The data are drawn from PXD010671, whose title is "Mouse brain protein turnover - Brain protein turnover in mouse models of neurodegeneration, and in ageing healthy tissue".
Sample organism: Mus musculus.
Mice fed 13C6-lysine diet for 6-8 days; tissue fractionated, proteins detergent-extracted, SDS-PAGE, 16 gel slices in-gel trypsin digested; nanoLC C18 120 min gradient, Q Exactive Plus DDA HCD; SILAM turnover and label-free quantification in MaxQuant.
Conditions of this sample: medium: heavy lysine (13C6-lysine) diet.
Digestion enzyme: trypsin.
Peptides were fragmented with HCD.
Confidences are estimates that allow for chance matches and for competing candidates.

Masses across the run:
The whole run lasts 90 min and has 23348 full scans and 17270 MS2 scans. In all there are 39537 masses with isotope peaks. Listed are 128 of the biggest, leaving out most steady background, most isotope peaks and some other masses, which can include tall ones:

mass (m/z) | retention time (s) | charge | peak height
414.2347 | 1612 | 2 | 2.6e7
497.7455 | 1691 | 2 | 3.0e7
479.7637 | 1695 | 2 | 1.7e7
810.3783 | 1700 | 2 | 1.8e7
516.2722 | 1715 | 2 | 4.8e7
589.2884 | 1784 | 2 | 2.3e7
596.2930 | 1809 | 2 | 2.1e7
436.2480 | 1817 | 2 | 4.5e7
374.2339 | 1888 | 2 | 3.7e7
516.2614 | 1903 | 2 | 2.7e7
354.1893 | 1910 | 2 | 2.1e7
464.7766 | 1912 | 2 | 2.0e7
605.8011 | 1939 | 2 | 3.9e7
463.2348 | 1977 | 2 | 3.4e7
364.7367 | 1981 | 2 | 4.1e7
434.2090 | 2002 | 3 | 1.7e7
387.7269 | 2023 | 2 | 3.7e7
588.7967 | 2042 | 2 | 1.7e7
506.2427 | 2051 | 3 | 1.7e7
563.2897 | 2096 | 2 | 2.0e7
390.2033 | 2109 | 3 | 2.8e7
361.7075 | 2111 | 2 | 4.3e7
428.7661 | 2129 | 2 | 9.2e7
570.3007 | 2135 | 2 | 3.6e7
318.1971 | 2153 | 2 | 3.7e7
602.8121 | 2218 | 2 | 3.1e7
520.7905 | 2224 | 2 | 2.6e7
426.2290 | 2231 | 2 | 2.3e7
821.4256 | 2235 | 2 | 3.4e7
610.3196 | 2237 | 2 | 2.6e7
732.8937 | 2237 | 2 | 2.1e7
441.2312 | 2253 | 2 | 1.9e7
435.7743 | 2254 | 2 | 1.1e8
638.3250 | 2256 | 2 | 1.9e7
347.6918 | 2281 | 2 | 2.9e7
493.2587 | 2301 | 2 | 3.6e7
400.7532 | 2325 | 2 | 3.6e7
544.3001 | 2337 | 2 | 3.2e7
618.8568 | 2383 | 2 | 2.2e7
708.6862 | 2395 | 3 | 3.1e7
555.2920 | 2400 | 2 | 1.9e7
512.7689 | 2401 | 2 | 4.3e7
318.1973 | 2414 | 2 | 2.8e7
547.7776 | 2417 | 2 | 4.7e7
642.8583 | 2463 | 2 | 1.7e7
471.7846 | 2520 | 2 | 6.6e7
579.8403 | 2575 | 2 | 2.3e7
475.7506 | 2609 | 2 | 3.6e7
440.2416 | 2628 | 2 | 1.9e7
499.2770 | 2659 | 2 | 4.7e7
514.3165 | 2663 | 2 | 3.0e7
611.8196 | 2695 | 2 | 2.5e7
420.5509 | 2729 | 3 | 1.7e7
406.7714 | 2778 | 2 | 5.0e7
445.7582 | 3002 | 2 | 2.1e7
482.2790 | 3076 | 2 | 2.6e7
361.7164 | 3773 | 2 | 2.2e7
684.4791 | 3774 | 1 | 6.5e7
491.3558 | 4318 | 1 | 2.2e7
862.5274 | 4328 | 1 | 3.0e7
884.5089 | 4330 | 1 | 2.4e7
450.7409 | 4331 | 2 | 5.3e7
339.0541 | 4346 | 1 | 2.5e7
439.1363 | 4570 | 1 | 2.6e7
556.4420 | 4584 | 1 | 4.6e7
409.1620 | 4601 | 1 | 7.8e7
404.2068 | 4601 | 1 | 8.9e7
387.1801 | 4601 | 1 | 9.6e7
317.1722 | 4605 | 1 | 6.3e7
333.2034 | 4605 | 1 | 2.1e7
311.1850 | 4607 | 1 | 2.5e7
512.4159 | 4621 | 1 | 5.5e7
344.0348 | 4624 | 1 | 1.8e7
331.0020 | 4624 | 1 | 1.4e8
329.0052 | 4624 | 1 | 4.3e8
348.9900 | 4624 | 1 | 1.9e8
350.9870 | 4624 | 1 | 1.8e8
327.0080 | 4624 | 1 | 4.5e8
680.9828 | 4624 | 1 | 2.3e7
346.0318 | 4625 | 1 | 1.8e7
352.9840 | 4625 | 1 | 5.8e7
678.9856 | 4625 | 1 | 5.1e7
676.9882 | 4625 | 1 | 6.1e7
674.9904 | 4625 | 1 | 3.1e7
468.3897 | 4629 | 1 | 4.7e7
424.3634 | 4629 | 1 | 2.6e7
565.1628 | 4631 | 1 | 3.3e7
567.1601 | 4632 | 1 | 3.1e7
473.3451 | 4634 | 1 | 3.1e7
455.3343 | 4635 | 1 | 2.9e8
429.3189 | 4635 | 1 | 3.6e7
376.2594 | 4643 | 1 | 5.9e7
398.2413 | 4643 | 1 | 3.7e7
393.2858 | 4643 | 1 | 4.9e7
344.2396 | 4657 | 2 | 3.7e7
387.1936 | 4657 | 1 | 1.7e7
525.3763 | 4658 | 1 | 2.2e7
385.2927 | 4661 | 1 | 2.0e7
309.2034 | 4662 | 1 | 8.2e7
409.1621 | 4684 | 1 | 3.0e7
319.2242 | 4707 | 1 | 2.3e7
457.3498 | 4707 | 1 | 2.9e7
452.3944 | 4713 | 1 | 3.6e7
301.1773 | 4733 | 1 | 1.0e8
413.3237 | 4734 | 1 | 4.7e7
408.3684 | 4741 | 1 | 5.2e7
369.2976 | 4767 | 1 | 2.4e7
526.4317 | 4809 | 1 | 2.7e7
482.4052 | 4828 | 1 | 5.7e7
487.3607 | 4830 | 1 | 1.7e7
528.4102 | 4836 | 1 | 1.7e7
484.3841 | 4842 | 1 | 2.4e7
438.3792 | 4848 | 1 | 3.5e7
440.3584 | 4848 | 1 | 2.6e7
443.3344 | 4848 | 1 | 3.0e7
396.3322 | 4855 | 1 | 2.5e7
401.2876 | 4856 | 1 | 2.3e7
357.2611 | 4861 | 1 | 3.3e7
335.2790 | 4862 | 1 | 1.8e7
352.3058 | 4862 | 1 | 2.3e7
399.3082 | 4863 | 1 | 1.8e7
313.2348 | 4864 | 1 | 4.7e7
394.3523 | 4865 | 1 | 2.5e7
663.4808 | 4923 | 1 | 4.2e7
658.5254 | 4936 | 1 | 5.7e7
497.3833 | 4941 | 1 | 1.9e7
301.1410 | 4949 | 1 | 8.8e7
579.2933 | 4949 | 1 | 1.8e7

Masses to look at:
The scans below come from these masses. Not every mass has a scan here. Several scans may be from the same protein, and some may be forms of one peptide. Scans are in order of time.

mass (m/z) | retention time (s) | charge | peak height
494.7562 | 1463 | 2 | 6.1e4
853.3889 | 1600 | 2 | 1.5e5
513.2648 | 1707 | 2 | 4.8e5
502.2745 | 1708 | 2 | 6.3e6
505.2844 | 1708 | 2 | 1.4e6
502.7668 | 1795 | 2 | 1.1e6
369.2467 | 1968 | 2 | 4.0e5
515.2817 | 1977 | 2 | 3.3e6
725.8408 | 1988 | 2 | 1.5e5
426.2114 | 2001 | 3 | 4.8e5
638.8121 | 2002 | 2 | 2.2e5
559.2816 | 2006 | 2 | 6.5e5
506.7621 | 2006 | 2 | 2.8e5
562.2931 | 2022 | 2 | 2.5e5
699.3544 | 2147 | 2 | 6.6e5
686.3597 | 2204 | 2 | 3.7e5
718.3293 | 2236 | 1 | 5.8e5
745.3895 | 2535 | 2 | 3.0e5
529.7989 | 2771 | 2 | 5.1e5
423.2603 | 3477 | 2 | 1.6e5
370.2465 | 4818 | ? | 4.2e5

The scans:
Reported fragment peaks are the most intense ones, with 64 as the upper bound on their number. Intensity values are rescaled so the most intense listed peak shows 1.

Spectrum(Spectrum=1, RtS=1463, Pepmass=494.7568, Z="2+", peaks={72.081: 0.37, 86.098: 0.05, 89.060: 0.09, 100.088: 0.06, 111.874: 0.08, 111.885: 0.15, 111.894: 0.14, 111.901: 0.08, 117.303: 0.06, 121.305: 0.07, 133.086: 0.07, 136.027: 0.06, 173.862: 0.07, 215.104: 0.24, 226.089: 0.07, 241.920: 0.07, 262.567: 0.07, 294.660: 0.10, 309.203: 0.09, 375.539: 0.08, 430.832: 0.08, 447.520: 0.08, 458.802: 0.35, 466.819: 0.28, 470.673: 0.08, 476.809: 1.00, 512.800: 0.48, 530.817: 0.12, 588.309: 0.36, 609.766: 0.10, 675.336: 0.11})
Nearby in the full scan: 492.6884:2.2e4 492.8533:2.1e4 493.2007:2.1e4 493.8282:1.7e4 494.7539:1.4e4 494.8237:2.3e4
Annotated peaks: 72.081 is immonium V; 588.309 is y5; 215.104 is b2; 675.336 is y6; 294.660 is y5 2+
Best hit: VDVSPTSQR - weak, 60%
Protein: Aconitate hydratase, mitochondrial (Aco2, Q99KI0), if the peptide is right

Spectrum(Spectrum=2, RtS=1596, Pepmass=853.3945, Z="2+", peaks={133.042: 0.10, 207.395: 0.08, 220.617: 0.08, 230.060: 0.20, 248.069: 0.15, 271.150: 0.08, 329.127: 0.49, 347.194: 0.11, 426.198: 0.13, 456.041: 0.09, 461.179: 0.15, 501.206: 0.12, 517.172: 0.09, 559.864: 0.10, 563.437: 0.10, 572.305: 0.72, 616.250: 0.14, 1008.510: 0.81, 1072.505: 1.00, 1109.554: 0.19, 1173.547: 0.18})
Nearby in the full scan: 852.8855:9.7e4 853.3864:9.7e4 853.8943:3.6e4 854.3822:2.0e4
Annotated peaks: 1072.505 is y9; 1008.510 is y9-CH4SO; 572.305 is y5; 329.127 is b3-H2O; 230.060 is b2-H2O; 1109.554 is y10-CH4SO; 1173.547 is y10; 248.069 is b2; 461.179 is b4; 426.198 is int PQAE; 347.194 is y3; 133.042 is a1
Best hit: C(+57.02)SVNATPQQM(+15.99)PQAEK as its M+1 isotope - strong, 90%
Protein: Presequence protease, mitochondrial (Pitrm1, Q8K411)

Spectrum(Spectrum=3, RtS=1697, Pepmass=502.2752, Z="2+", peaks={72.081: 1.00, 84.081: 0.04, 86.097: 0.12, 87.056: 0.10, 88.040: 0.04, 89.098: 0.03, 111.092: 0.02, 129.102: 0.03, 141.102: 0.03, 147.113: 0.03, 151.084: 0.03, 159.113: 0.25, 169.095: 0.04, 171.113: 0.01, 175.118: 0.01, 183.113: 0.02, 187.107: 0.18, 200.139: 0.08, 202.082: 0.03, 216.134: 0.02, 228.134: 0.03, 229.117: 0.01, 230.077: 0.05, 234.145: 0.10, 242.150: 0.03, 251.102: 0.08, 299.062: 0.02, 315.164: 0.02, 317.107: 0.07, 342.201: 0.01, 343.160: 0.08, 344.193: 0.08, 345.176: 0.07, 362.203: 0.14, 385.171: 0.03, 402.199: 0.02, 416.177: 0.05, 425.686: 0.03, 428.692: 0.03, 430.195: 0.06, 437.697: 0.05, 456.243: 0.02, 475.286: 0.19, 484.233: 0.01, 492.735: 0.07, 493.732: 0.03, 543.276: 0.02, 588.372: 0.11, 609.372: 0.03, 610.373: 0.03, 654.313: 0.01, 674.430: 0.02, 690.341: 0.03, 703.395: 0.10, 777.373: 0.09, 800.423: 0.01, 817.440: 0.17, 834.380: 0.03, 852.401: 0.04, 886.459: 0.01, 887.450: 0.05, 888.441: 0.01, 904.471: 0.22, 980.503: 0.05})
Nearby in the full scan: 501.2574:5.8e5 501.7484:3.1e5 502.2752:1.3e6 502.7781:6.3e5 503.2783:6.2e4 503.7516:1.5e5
Annotated peaks: 72.081 is immonium V; 159.113 is a2; 904.471 is y8; 475.286 is y4; 187.107 is b2; 817.440 is y7; 362.203 is y3; 86.097 is immonium L/I; 588.372 is y5; 703.395 is y6; 234.145 is y2; 87.056 is immonium N; 344.193 is y3-H2O; 343.160 is int NDI; 345.176 is y3-NH3; 317.107 is int SND; 430.195 is int SNDI; 230.077 is int ND; 887.450 is y8-NH3; 416.177 is b4; 88.040 is immonium D; 169.095 is b2-H2O; 84.081 is immonium K-NH3; 202.082 is int SN; 242.150 is int IQ; 147.113 is y1; 129.102 is y1-H2O; 216.134 is y2-H2O; 456.243 is int NDII; 229.117 is int DI; 886.459 is y8-H2O; 342.201 is int DII
Best hit: VSNDIIQSK - very strong, 99%
Protein: Neural cell adhesion molecule 2 (Ncam2, O35136)

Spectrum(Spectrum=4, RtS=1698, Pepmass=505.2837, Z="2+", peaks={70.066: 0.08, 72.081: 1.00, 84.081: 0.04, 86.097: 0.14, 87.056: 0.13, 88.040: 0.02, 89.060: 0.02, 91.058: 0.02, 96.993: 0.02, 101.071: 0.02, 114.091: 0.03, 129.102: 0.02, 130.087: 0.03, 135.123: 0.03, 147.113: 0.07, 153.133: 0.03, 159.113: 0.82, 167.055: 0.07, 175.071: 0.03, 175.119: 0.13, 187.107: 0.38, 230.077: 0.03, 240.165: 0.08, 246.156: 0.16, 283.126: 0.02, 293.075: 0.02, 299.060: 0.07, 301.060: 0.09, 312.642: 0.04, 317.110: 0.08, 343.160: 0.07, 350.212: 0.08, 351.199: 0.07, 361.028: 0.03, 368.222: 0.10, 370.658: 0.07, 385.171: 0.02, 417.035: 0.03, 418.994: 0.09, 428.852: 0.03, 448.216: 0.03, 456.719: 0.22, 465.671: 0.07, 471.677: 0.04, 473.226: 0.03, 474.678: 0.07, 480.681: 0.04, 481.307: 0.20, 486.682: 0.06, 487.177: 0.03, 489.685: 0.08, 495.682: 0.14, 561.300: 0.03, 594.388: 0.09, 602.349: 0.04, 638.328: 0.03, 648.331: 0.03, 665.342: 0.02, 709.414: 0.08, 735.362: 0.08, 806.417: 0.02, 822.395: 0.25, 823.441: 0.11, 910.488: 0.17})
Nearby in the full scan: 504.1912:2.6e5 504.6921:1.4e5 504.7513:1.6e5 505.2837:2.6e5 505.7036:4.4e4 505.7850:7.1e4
Relative to scan 3, the neutral mass is about 6.02 Da heavier. Shared peaks include that scan's b2. Moved by the same mass: that scan's y1 to 153.133, y2 to 240.165, y3 to 368.222, y4 to 481.307, y5 to 594.388.
Annotated peaks: 72.081 is immonium V; 159.113 is a2; 187.107 is b2; 481.307 is y4; 910.488 is y8; 86.097 is immonium L/I; 87.056 is immonium N; 368.222 is y3; 594.388 is y5; 709.414 is y6; 240.165 is y2; 350.212 is y3-H2O; 317.110 is int SND; 343.160 is int NDI; 351.199 is y3-NH3; 153.133 is y1; 230.077 is int ND; 135.123 is y1-H2O; 88.040 is immonium D; 101.071 is immonium Q
Best hit: VSNDIIQSK(+6.02) - very strong, 99%
Protein: Neural cell adhesion molecule 2 (Ncam2, O35136)

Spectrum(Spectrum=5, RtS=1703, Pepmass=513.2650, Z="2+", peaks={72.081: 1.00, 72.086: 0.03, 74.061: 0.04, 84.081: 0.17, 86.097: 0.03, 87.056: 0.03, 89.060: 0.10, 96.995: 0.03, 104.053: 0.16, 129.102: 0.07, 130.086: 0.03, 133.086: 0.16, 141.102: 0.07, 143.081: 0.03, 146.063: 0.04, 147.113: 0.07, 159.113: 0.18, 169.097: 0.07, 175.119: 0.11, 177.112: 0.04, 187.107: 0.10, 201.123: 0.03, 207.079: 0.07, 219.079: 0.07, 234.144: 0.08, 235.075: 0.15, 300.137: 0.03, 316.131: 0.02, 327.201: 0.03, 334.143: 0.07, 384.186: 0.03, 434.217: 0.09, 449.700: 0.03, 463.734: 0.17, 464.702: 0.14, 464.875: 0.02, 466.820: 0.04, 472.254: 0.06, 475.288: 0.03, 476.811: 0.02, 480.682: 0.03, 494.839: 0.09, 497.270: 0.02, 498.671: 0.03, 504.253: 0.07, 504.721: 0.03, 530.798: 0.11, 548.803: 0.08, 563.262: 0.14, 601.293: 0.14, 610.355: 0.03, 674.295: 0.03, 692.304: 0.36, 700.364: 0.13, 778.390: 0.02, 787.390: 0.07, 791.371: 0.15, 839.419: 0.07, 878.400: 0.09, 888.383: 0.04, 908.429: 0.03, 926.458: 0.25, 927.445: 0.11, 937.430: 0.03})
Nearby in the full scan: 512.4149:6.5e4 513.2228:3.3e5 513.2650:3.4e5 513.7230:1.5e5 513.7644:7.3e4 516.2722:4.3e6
Annotated peaks: no assignments
Best hit: no confident match

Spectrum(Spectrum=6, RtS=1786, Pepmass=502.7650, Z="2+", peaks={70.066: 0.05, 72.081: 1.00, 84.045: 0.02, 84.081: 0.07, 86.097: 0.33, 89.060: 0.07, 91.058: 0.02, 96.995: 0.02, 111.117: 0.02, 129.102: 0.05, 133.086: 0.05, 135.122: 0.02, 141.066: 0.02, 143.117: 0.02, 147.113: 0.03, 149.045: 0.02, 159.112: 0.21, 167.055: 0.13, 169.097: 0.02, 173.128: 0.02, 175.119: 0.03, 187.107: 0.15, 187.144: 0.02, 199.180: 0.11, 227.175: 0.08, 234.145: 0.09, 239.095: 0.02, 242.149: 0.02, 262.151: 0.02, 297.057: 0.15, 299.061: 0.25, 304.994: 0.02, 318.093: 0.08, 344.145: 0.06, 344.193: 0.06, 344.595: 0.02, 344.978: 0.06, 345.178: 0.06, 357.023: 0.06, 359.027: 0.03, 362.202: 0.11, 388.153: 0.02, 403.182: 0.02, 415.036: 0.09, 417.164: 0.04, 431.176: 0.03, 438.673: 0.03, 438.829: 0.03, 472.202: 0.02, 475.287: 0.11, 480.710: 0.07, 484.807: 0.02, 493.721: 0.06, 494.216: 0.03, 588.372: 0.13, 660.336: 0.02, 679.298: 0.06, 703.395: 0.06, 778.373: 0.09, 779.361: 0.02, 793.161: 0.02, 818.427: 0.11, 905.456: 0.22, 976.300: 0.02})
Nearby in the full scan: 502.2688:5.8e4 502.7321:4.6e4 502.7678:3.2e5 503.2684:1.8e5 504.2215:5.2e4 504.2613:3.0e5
Compared with scan 3, the neutral mass is about 0.98 Da heavier. The peaks in common include scan 3's b2, y1, y2, y3, y4, y5 and y6. Shifted by that mass: scan 3's b4 to 417.164, y7 to 818.427, y8 to 905.456.
Annotated peaks: 72.081 is immonium V; 86.097 is immonium L/I; 905.456 is y8; 159.112 is a2; 187.107 is b2; 588.372 is y5; 818.427 is y7; 362.202 is y3; 475.287 is y4; 199.180 is int II-CO; 234.145 is y2; 318.093 is int SN(+0.98)D; 227.175 is int II; 84.081 is immonium K-NH3; 703.395 is y6; 344.193 is y3-H2O; 344.145 is int N(+0.98)DI; 345.178 is y3-NH3; 129.102 is y1-H2O; 417.164 is b4; 147.113 is y1; 431.176 is int SN(+0.98)DI; 84.045 is immonium Q-NH3; 242.149 is int IQ; 169.097 is b2-H2O
Best hit: VSN(+0.98)DIIQSK - very strong, 99%
Protein: Neural cell adhesion molecule 2 (Ncam2, O35136)

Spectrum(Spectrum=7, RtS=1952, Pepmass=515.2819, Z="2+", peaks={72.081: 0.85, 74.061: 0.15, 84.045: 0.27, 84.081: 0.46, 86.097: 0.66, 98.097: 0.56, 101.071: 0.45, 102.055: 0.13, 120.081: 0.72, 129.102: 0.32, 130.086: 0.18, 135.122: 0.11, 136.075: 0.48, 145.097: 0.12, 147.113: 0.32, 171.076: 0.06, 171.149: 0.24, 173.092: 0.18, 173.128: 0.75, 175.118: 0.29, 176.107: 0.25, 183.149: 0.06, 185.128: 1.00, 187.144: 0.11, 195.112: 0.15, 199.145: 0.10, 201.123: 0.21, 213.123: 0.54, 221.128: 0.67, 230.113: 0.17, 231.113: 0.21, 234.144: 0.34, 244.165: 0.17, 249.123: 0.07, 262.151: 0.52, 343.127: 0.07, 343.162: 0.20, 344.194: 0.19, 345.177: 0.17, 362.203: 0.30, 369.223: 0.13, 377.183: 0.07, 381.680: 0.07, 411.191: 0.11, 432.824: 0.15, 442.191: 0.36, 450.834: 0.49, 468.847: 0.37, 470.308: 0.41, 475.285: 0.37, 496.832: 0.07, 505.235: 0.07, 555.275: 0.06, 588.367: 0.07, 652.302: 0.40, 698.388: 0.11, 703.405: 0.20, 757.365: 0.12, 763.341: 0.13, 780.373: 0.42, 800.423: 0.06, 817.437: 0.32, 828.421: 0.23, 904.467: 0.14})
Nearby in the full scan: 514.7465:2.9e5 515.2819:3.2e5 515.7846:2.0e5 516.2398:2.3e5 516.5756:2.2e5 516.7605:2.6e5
Compared with scan 3, the neutral mass is about 26.01 Da heavier. Recurring here: scan 3's y1, y2, y3, y4, y5, y7 and y8. Shifted by that mass: that scan's b2 to 213.123, b4 to 442.191.
Annotated peaks: 185.128 is a2; 72.081 is immonium V; 86.097 is immonium L/I; 98.097 is a1; 213.123 is b2; 84.081 is immonium K-NH3; 101.071 is immonium Q; 475.285 is y4; 442.191 is b4; 234.144 is y2; 129.102 is y1-H2O; 147.113 is y1; 817.437 is y7; 362.203 is y3; 84.045 is immonium Q-NH3; 343.162 is int NDI; 344.194 is y3-H2O; 130.086 is y1-NH3; 345.177 is y3-NH3; 195.112 is b2-H2O; 904.467 is y8; 588.367 is y5; 555.275 is b5
Best hit: (+26.02)-VSNDIIQSK - strong, 85%
Protein: Neural cell adhesion molecule 2 (Ncam2, O35136)

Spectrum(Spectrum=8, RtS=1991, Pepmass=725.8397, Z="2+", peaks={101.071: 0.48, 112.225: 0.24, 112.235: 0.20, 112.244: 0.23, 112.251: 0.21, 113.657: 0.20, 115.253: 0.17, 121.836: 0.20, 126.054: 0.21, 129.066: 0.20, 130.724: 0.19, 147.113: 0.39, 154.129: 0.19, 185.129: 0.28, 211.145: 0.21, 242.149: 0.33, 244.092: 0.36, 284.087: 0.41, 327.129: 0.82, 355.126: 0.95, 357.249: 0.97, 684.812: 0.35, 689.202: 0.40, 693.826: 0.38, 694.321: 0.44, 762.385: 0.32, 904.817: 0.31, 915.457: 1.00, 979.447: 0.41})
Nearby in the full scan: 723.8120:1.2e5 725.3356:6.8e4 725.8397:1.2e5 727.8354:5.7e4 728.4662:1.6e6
Annotated peaks: no assignments
Best hit: no peptide assigned

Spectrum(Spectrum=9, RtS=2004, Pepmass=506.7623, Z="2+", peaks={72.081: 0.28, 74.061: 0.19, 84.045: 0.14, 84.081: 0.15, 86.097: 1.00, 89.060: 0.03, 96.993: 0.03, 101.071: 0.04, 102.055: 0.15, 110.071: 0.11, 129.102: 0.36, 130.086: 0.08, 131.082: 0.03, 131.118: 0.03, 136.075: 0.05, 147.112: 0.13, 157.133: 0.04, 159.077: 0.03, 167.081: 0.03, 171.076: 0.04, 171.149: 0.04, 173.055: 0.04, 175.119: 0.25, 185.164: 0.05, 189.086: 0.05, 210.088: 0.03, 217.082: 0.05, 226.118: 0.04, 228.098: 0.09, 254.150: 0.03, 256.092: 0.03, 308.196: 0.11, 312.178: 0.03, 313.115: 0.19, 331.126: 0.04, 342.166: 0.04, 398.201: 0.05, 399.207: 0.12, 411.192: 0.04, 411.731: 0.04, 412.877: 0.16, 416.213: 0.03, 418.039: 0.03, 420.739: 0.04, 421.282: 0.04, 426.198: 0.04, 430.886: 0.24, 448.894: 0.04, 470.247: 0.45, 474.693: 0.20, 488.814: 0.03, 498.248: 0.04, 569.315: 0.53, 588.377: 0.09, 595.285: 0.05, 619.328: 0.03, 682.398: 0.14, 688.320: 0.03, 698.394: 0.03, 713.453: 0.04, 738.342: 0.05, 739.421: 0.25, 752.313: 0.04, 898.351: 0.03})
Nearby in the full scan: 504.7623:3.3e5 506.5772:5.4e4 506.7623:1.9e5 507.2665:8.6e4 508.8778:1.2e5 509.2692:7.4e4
Annotated peaks: 86.097 is immonium L/I; 569.315 is y5; 470.247 is y4; 72.081 is immonium V; 175.119 is y1; 739.421 is y7; 313.115 is b4-H2O; 74.061 is immonium T; 682.398 is y6; 399.207 is y3; 110.071 is immonium H; 411.731 is y8-H2O 2+; 173.055 is b2; 498.248 is precursor-NH3 2+; 420.739 is y8 2+; 426.198 is b5-H2O; 331.126 is b4; 312.178 is y2; 256.092 is b3-H2O; 159.077 is int GT; 131.082 is int GT-CO
Best hit: DGTGLVASHR - very strong, 99%
Protein: Fibroblast growth factor receptor 3 (Fgfr3, Q61851)

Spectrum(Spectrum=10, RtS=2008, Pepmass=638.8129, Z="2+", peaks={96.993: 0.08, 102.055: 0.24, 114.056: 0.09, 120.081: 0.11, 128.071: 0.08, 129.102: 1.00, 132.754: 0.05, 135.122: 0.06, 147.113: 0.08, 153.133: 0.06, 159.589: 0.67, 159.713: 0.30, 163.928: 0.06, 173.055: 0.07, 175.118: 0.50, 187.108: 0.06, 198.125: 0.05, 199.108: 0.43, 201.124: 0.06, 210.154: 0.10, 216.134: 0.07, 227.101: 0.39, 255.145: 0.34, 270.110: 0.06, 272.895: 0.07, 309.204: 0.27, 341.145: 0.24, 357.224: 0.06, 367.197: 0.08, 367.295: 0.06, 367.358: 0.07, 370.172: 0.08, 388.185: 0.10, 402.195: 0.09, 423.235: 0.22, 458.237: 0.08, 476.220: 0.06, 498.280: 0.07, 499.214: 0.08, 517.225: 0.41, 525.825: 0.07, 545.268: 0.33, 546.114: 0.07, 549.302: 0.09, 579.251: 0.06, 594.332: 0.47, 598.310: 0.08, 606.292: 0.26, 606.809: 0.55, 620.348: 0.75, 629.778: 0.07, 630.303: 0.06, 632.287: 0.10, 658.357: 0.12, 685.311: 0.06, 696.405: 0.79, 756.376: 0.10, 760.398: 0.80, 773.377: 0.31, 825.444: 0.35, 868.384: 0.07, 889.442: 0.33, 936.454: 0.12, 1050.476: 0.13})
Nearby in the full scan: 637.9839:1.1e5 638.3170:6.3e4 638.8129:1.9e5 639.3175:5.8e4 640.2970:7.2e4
Annotated peaks: 760.398 is y6; 696.405 is y6-CH4SO; 606.809 is precursor-CH4SO 2+; 175.118 is y1; 517.225 is b5; 825.444 is y7-CH4SO; 889.442 is y7; 102.055 is immonium E; 388.185 is b4; 370.172 is b4-H2O; 499.214 is b5-H2O; 173.055 is b2; 630.303 is precursor-NH3 2+
Best hit: DGSKEPIVEM(+15.99)R - strong, 90%
Protein: Neural cell adhesion molecule 2 (Ncam2, O35136)

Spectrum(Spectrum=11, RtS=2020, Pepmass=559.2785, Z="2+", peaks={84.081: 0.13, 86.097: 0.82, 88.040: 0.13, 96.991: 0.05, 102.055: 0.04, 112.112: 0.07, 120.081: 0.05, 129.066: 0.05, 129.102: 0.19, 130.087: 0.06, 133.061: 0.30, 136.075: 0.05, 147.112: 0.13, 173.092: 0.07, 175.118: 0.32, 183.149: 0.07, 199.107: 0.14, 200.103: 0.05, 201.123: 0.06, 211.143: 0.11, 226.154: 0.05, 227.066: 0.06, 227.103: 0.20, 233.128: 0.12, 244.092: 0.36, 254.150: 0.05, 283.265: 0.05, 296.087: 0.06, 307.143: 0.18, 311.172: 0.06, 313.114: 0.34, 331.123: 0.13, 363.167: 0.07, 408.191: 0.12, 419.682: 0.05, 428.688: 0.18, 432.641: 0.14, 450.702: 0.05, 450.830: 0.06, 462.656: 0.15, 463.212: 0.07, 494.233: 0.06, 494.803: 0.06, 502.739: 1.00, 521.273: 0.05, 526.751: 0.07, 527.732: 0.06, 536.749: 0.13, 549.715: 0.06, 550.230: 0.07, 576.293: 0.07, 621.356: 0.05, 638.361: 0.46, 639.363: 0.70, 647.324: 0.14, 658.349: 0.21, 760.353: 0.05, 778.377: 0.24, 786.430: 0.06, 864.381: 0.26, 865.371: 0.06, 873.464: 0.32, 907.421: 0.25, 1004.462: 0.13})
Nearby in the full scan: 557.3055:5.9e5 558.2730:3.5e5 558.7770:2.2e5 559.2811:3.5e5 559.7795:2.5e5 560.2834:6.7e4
Annotated peaks: 502.739 is y8 2+; 86.097 is immonium L/I; 907.421 is y7; 778.377 is y6; 129.102 is y1-H2O; 307.143 is y2; 84.081 is immonium K-NH3; 147.112 is y1; 1004.462 is y8; 408.191 is y3; 211.143 is b2; 183.149 is a2; 130.087 is y1-NH3; 521.273 is y4; 102.055 is immonium E
Best hit: LPEEQLTC(+57.02)K - very strong, 99%
Protein: Fibroblast growth factor receptor 3 (Fgfr3, Q61851)

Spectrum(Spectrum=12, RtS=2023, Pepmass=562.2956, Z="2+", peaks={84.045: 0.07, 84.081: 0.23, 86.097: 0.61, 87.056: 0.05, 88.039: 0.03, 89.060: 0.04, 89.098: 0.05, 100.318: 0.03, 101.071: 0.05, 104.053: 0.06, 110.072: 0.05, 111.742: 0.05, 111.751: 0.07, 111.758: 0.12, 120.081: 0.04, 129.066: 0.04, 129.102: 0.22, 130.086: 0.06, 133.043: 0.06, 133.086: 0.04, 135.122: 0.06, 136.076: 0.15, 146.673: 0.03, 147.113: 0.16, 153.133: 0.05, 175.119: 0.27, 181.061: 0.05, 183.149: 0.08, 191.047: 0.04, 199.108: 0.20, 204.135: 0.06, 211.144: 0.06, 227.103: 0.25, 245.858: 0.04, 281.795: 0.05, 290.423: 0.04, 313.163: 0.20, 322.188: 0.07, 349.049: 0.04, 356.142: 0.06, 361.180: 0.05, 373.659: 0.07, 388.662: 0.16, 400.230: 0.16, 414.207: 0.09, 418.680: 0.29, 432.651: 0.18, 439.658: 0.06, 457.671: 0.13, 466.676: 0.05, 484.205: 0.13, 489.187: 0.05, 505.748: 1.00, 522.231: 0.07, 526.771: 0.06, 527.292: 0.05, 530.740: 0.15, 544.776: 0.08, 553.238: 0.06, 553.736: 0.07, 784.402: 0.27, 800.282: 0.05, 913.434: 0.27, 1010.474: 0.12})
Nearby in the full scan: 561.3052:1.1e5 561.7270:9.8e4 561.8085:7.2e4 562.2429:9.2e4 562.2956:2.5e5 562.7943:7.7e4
Against scan 11, the neutral mass is about 6.03 Da heavier. The peaks in common include scan 11's b2. Moved by the same mass, divided by the ion's charge: that scan's y6 to 784.402, y7 to 913.434, y8 to 1010.474, y8 2+ to 505.748.
Annotated peaks: 505.748 is y8 2+; 86.097 is immonium L/I; 784.402 is y6; 913.434 is y7; 313.163 is y2; 484.205 is int PEEQ; 1010.474 is y8; 414.207 is y3; 183.149 is a2; 84.045 is immonium E-H2O; 135.122 is y1-H2O; 356.142 is int PEE; 133.043 is immonium C(cam); 211.144 is b2; 527.292 is y4; 101.071 is immonium Q; 153.133 is y1
Best hit: LPEEQLTC(+57.02)K(+6.02) - very strong, 99%
Protein: Fibroblast growth factor receptor 3 (Fgfr3, Q61851)

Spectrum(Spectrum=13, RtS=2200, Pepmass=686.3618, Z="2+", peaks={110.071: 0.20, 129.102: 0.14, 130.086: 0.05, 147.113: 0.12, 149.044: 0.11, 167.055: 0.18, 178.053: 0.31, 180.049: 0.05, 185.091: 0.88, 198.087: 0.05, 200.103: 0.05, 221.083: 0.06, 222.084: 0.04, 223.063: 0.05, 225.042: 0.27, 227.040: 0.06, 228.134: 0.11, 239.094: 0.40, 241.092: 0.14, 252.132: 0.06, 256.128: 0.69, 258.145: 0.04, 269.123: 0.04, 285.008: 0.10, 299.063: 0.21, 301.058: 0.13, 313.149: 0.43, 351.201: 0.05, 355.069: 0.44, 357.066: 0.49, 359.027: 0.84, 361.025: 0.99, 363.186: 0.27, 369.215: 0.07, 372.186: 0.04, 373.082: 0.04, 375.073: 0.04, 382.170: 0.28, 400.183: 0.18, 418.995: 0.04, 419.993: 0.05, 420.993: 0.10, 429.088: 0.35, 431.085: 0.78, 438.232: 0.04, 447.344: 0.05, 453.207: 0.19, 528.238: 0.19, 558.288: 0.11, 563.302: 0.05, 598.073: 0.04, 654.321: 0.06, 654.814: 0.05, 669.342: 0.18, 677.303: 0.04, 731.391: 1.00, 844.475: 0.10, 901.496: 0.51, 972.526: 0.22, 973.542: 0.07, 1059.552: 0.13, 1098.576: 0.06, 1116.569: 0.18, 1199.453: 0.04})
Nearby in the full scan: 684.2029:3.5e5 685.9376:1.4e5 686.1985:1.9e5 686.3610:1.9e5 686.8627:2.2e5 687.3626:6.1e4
Annotated peaks: 731.391 is y7; 185.091 is b2; 256.128 is b3; 901.496 is y9; 313.149 is b4; 382.170 is b5-H2O; 363.186 is y3; 972.526 is y10; 453.207 is b6-H2O; 528.238 is b7; 400.183 is b5; 129.102 is y1-H2O; 147.113 is y1; 228.134 is a3; 844.475 is y8; 369.215 is int PATV; 1098.576 is y12-H2O; 563.302 is y5; 130.086 is y1-NH3; 200.103 is int AAG; 372.186 is a5; 258.145 is y2-H2O
Best hit: (+42.01)-AAAGSAGLPATVSEK - very strong, 99%
Protein: Ran-binding protein 6 (Ranbp6, Q8BIV3)

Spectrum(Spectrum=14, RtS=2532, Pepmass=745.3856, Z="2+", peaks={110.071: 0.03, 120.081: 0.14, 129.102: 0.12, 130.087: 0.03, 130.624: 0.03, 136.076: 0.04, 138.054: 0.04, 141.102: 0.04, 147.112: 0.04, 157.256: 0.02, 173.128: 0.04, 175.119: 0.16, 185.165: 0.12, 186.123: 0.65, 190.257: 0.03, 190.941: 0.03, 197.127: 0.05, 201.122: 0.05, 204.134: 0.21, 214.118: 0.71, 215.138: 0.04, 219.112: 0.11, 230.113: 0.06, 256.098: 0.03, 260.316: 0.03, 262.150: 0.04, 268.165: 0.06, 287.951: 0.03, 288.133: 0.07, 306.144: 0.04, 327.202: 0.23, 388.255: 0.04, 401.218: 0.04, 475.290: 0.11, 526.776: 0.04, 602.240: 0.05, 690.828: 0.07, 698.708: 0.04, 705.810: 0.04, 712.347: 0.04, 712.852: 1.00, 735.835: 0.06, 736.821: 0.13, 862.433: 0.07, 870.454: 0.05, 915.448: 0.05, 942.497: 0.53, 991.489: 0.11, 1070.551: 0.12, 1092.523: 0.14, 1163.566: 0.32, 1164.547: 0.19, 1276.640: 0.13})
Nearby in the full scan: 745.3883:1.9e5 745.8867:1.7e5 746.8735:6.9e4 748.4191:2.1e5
Annotated peaks: 214.118 is b2; 186.123 is a2; 1163.566 is y11; 327.202 is b3; 204.134 is y2; 1092.523 is y10; 1276.640 is y12; 129.102 is y1-H2O; 475.290 is y5; 991.489 is y9; 862.433 is y8; 201.122 is int IS; 173.128 is int IS-CO; 147.112 is y1; 388.255 is y4; 130.087 is y1-NH3
Best hit: NVIATENC(+57.02)ISAIGK - very strong, 99%
Protein: Ran-binding protein 6 (Ranbp6, Q8BIV3)

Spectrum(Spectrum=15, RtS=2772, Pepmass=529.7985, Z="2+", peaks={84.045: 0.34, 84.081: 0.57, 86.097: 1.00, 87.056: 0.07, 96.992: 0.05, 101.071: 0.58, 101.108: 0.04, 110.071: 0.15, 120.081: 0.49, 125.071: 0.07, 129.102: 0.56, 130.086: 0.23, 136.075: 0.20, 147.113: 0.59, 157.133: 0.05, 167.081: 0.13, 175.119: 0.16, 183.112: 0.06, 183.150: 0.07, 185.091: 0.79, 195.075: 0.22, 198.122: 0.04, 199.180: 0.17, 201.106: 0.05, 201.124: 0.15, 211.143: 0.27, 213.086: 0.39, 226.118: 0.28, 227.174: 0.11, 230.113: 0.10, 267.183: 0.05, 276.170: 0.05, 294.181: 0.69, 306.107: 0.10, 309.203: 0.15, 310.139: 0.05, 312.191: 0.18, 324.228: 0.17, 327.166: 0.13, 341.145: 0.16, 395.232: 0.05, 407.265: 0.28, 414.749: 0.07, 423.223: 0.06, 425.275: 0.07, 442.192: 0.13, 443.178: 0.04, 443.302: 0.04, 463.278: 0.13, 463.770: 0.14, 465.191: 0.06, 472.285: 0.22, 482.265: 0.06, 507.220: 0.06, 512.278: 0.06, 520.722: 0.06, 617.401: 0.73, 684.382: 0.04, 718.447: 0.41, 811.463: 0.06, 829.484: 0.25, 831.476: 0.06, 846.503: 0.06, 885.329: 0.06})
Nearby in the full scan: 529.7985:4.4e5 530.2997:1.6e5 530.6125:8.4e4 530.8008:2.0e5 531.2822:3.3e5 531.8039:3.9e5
Annotated peaks: 86.097 is immonium L/I; 185.091 is a2; 617.401 is y5; 294.181 is y2; 147.113 is y1; 101.071 is immonium Q; 84.081 is immonium K-NH3; 129.102 is y1-H2O; 120.081 is immonium F; 718.447 is y6; 213.086 is b2; 84.045 is immonium Q-NH3; 226.118 is int PQ; 407.265 is y3; 211.143 is int PL; 829.484 is y7-NH3; 130.086 is y1-NH3; 195.075 is b2-H2O; 472.285 is y8 2+; 312.191 is int TPL; 324.228 is int PLI; 199.180 is int LI-CO; 341.145 is b3; 309.203 is y5 2+; 463.770 is y8-NH3 2+; 463.278 is y8-H2O 2+; 327.166 is int PQT; 442.192 is b4; 227.174 is int LI; 230.113 is int QT; 183.150 is int PL-CO; 414.749 is y7-H2O 2+; 425.275 is int TPLI; 846.503 is y7; 276.170 is y2-H2O; 101.108 is immonium K; 198.122 is int PQ-CO
Best hit: DPQTPLIFK - very strong, 99%
Protein: Presequence protease, mitochondrial (Pitrm1, Q8K411)

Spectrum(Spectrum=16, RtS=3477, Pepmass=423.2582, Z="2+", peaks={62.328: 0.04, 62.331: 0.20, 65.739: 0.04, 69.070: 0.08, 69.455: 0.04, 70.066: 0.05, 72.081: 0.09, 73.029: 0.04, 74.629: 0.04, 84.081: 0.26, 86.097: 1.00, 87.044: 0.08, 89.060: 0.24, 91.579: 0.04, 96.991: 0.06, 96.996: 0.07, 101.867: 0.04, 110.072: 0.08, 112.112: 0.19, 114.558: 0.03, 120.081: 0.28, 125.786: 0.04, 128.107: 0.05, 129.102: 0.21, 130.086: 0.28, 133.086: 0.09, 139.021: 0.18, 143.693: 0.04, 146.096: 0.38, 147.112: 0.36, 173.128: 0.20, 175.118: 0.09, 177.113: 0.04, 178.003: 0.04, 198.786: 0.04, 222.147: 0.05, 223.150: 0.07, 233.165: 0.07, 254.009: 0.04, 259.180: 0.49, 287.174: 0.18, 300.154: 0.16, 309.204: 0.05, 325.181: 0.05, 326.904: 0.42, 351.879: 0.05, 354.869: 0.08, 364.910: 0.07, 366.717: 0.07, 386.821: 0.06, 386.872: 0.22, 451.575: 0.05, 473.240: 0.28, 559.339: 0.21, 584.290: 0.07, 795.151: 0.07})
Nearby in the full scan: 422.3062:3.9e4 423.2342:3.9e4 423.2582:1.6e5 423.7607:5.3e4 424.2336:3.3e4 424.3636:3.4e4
Annotated peaks: no assignments
Best hit: unidentified

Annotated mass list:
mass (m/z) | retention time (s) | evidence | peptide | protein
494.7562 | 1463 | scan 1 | VDVSPTSQR (uncertain) | Aco2, if the peptide is right
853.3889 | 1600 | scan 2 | C(+57.02)SVNATPQQM(+15.99)PQAEK as its M+1 isotope | Pitrm1
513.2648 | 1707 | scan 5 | unassigned | -
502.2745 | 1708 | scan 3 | VSNDIIQSK | Ncam2
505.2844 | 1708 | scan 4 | VSNDIIQSK(+6.02) | Ncam2
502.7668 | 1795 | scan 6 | VSN(+0.98)DIIQSK | Ncam2
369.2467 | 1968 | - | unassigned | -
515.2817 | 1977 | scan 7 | (+26.02)-VSNDIIQSK | Ncam2
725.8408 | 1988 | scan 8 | unassigned | -
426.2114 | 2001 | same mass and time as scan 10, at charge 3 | DGSKEPIVEM(+15.99)R | Ncam2
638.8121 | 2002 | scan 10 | DGSKEPIVEM(+15.99)R | Ncam2
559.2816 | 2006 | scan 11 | LPEEQLTC(+57.02)K | Fgfr3
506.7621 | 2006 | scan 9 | DGTGLVASHR | Fgfr3
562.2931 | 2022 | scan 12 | LPEEQLTC(+57.02)K(+6.02) | Fgfr3
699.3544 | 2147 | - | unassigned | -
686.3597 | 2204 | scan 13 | (+42.01)-AAAGSAGLPATVSEK | Ranbp6
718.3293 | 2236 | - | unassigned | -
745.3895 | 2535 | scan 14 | NVIATENC(+57.02)ISAIGK | Ranbp6
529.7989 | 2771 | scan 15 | DPQTPLIFK | Pitrm1
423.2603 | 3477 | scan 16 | unassigned | -
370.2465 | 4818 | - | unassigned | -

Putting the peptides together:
- Scans 2 and 15: 2 peptides of Presequence protease, mitochondrial (Pitrm1, Q8K411). These scans cover residues 191-199 and 780-794 of its 1036 residues.
- Scans 3, 4, 6, 7 and 10: 2 peptides of Neural cell adhesion molecule 2 (Ncam2, O35136). These scans cover residues 763-773 and 823-831 of its 837 residues.
- Scans 9, 11 and 12: 2 peptides of Fibroblast growth factor receptor 3 (Fgfr3, Q61851). These scans cover residues 75-84 and 578-586 of its 801 residues.
- Scans 13 and 14: 2 peptides of Ran-binding protein 6 (Ranbp6, Q8BIV3). These scans cover residues 2-16 and 973-986 of its 1105 residues.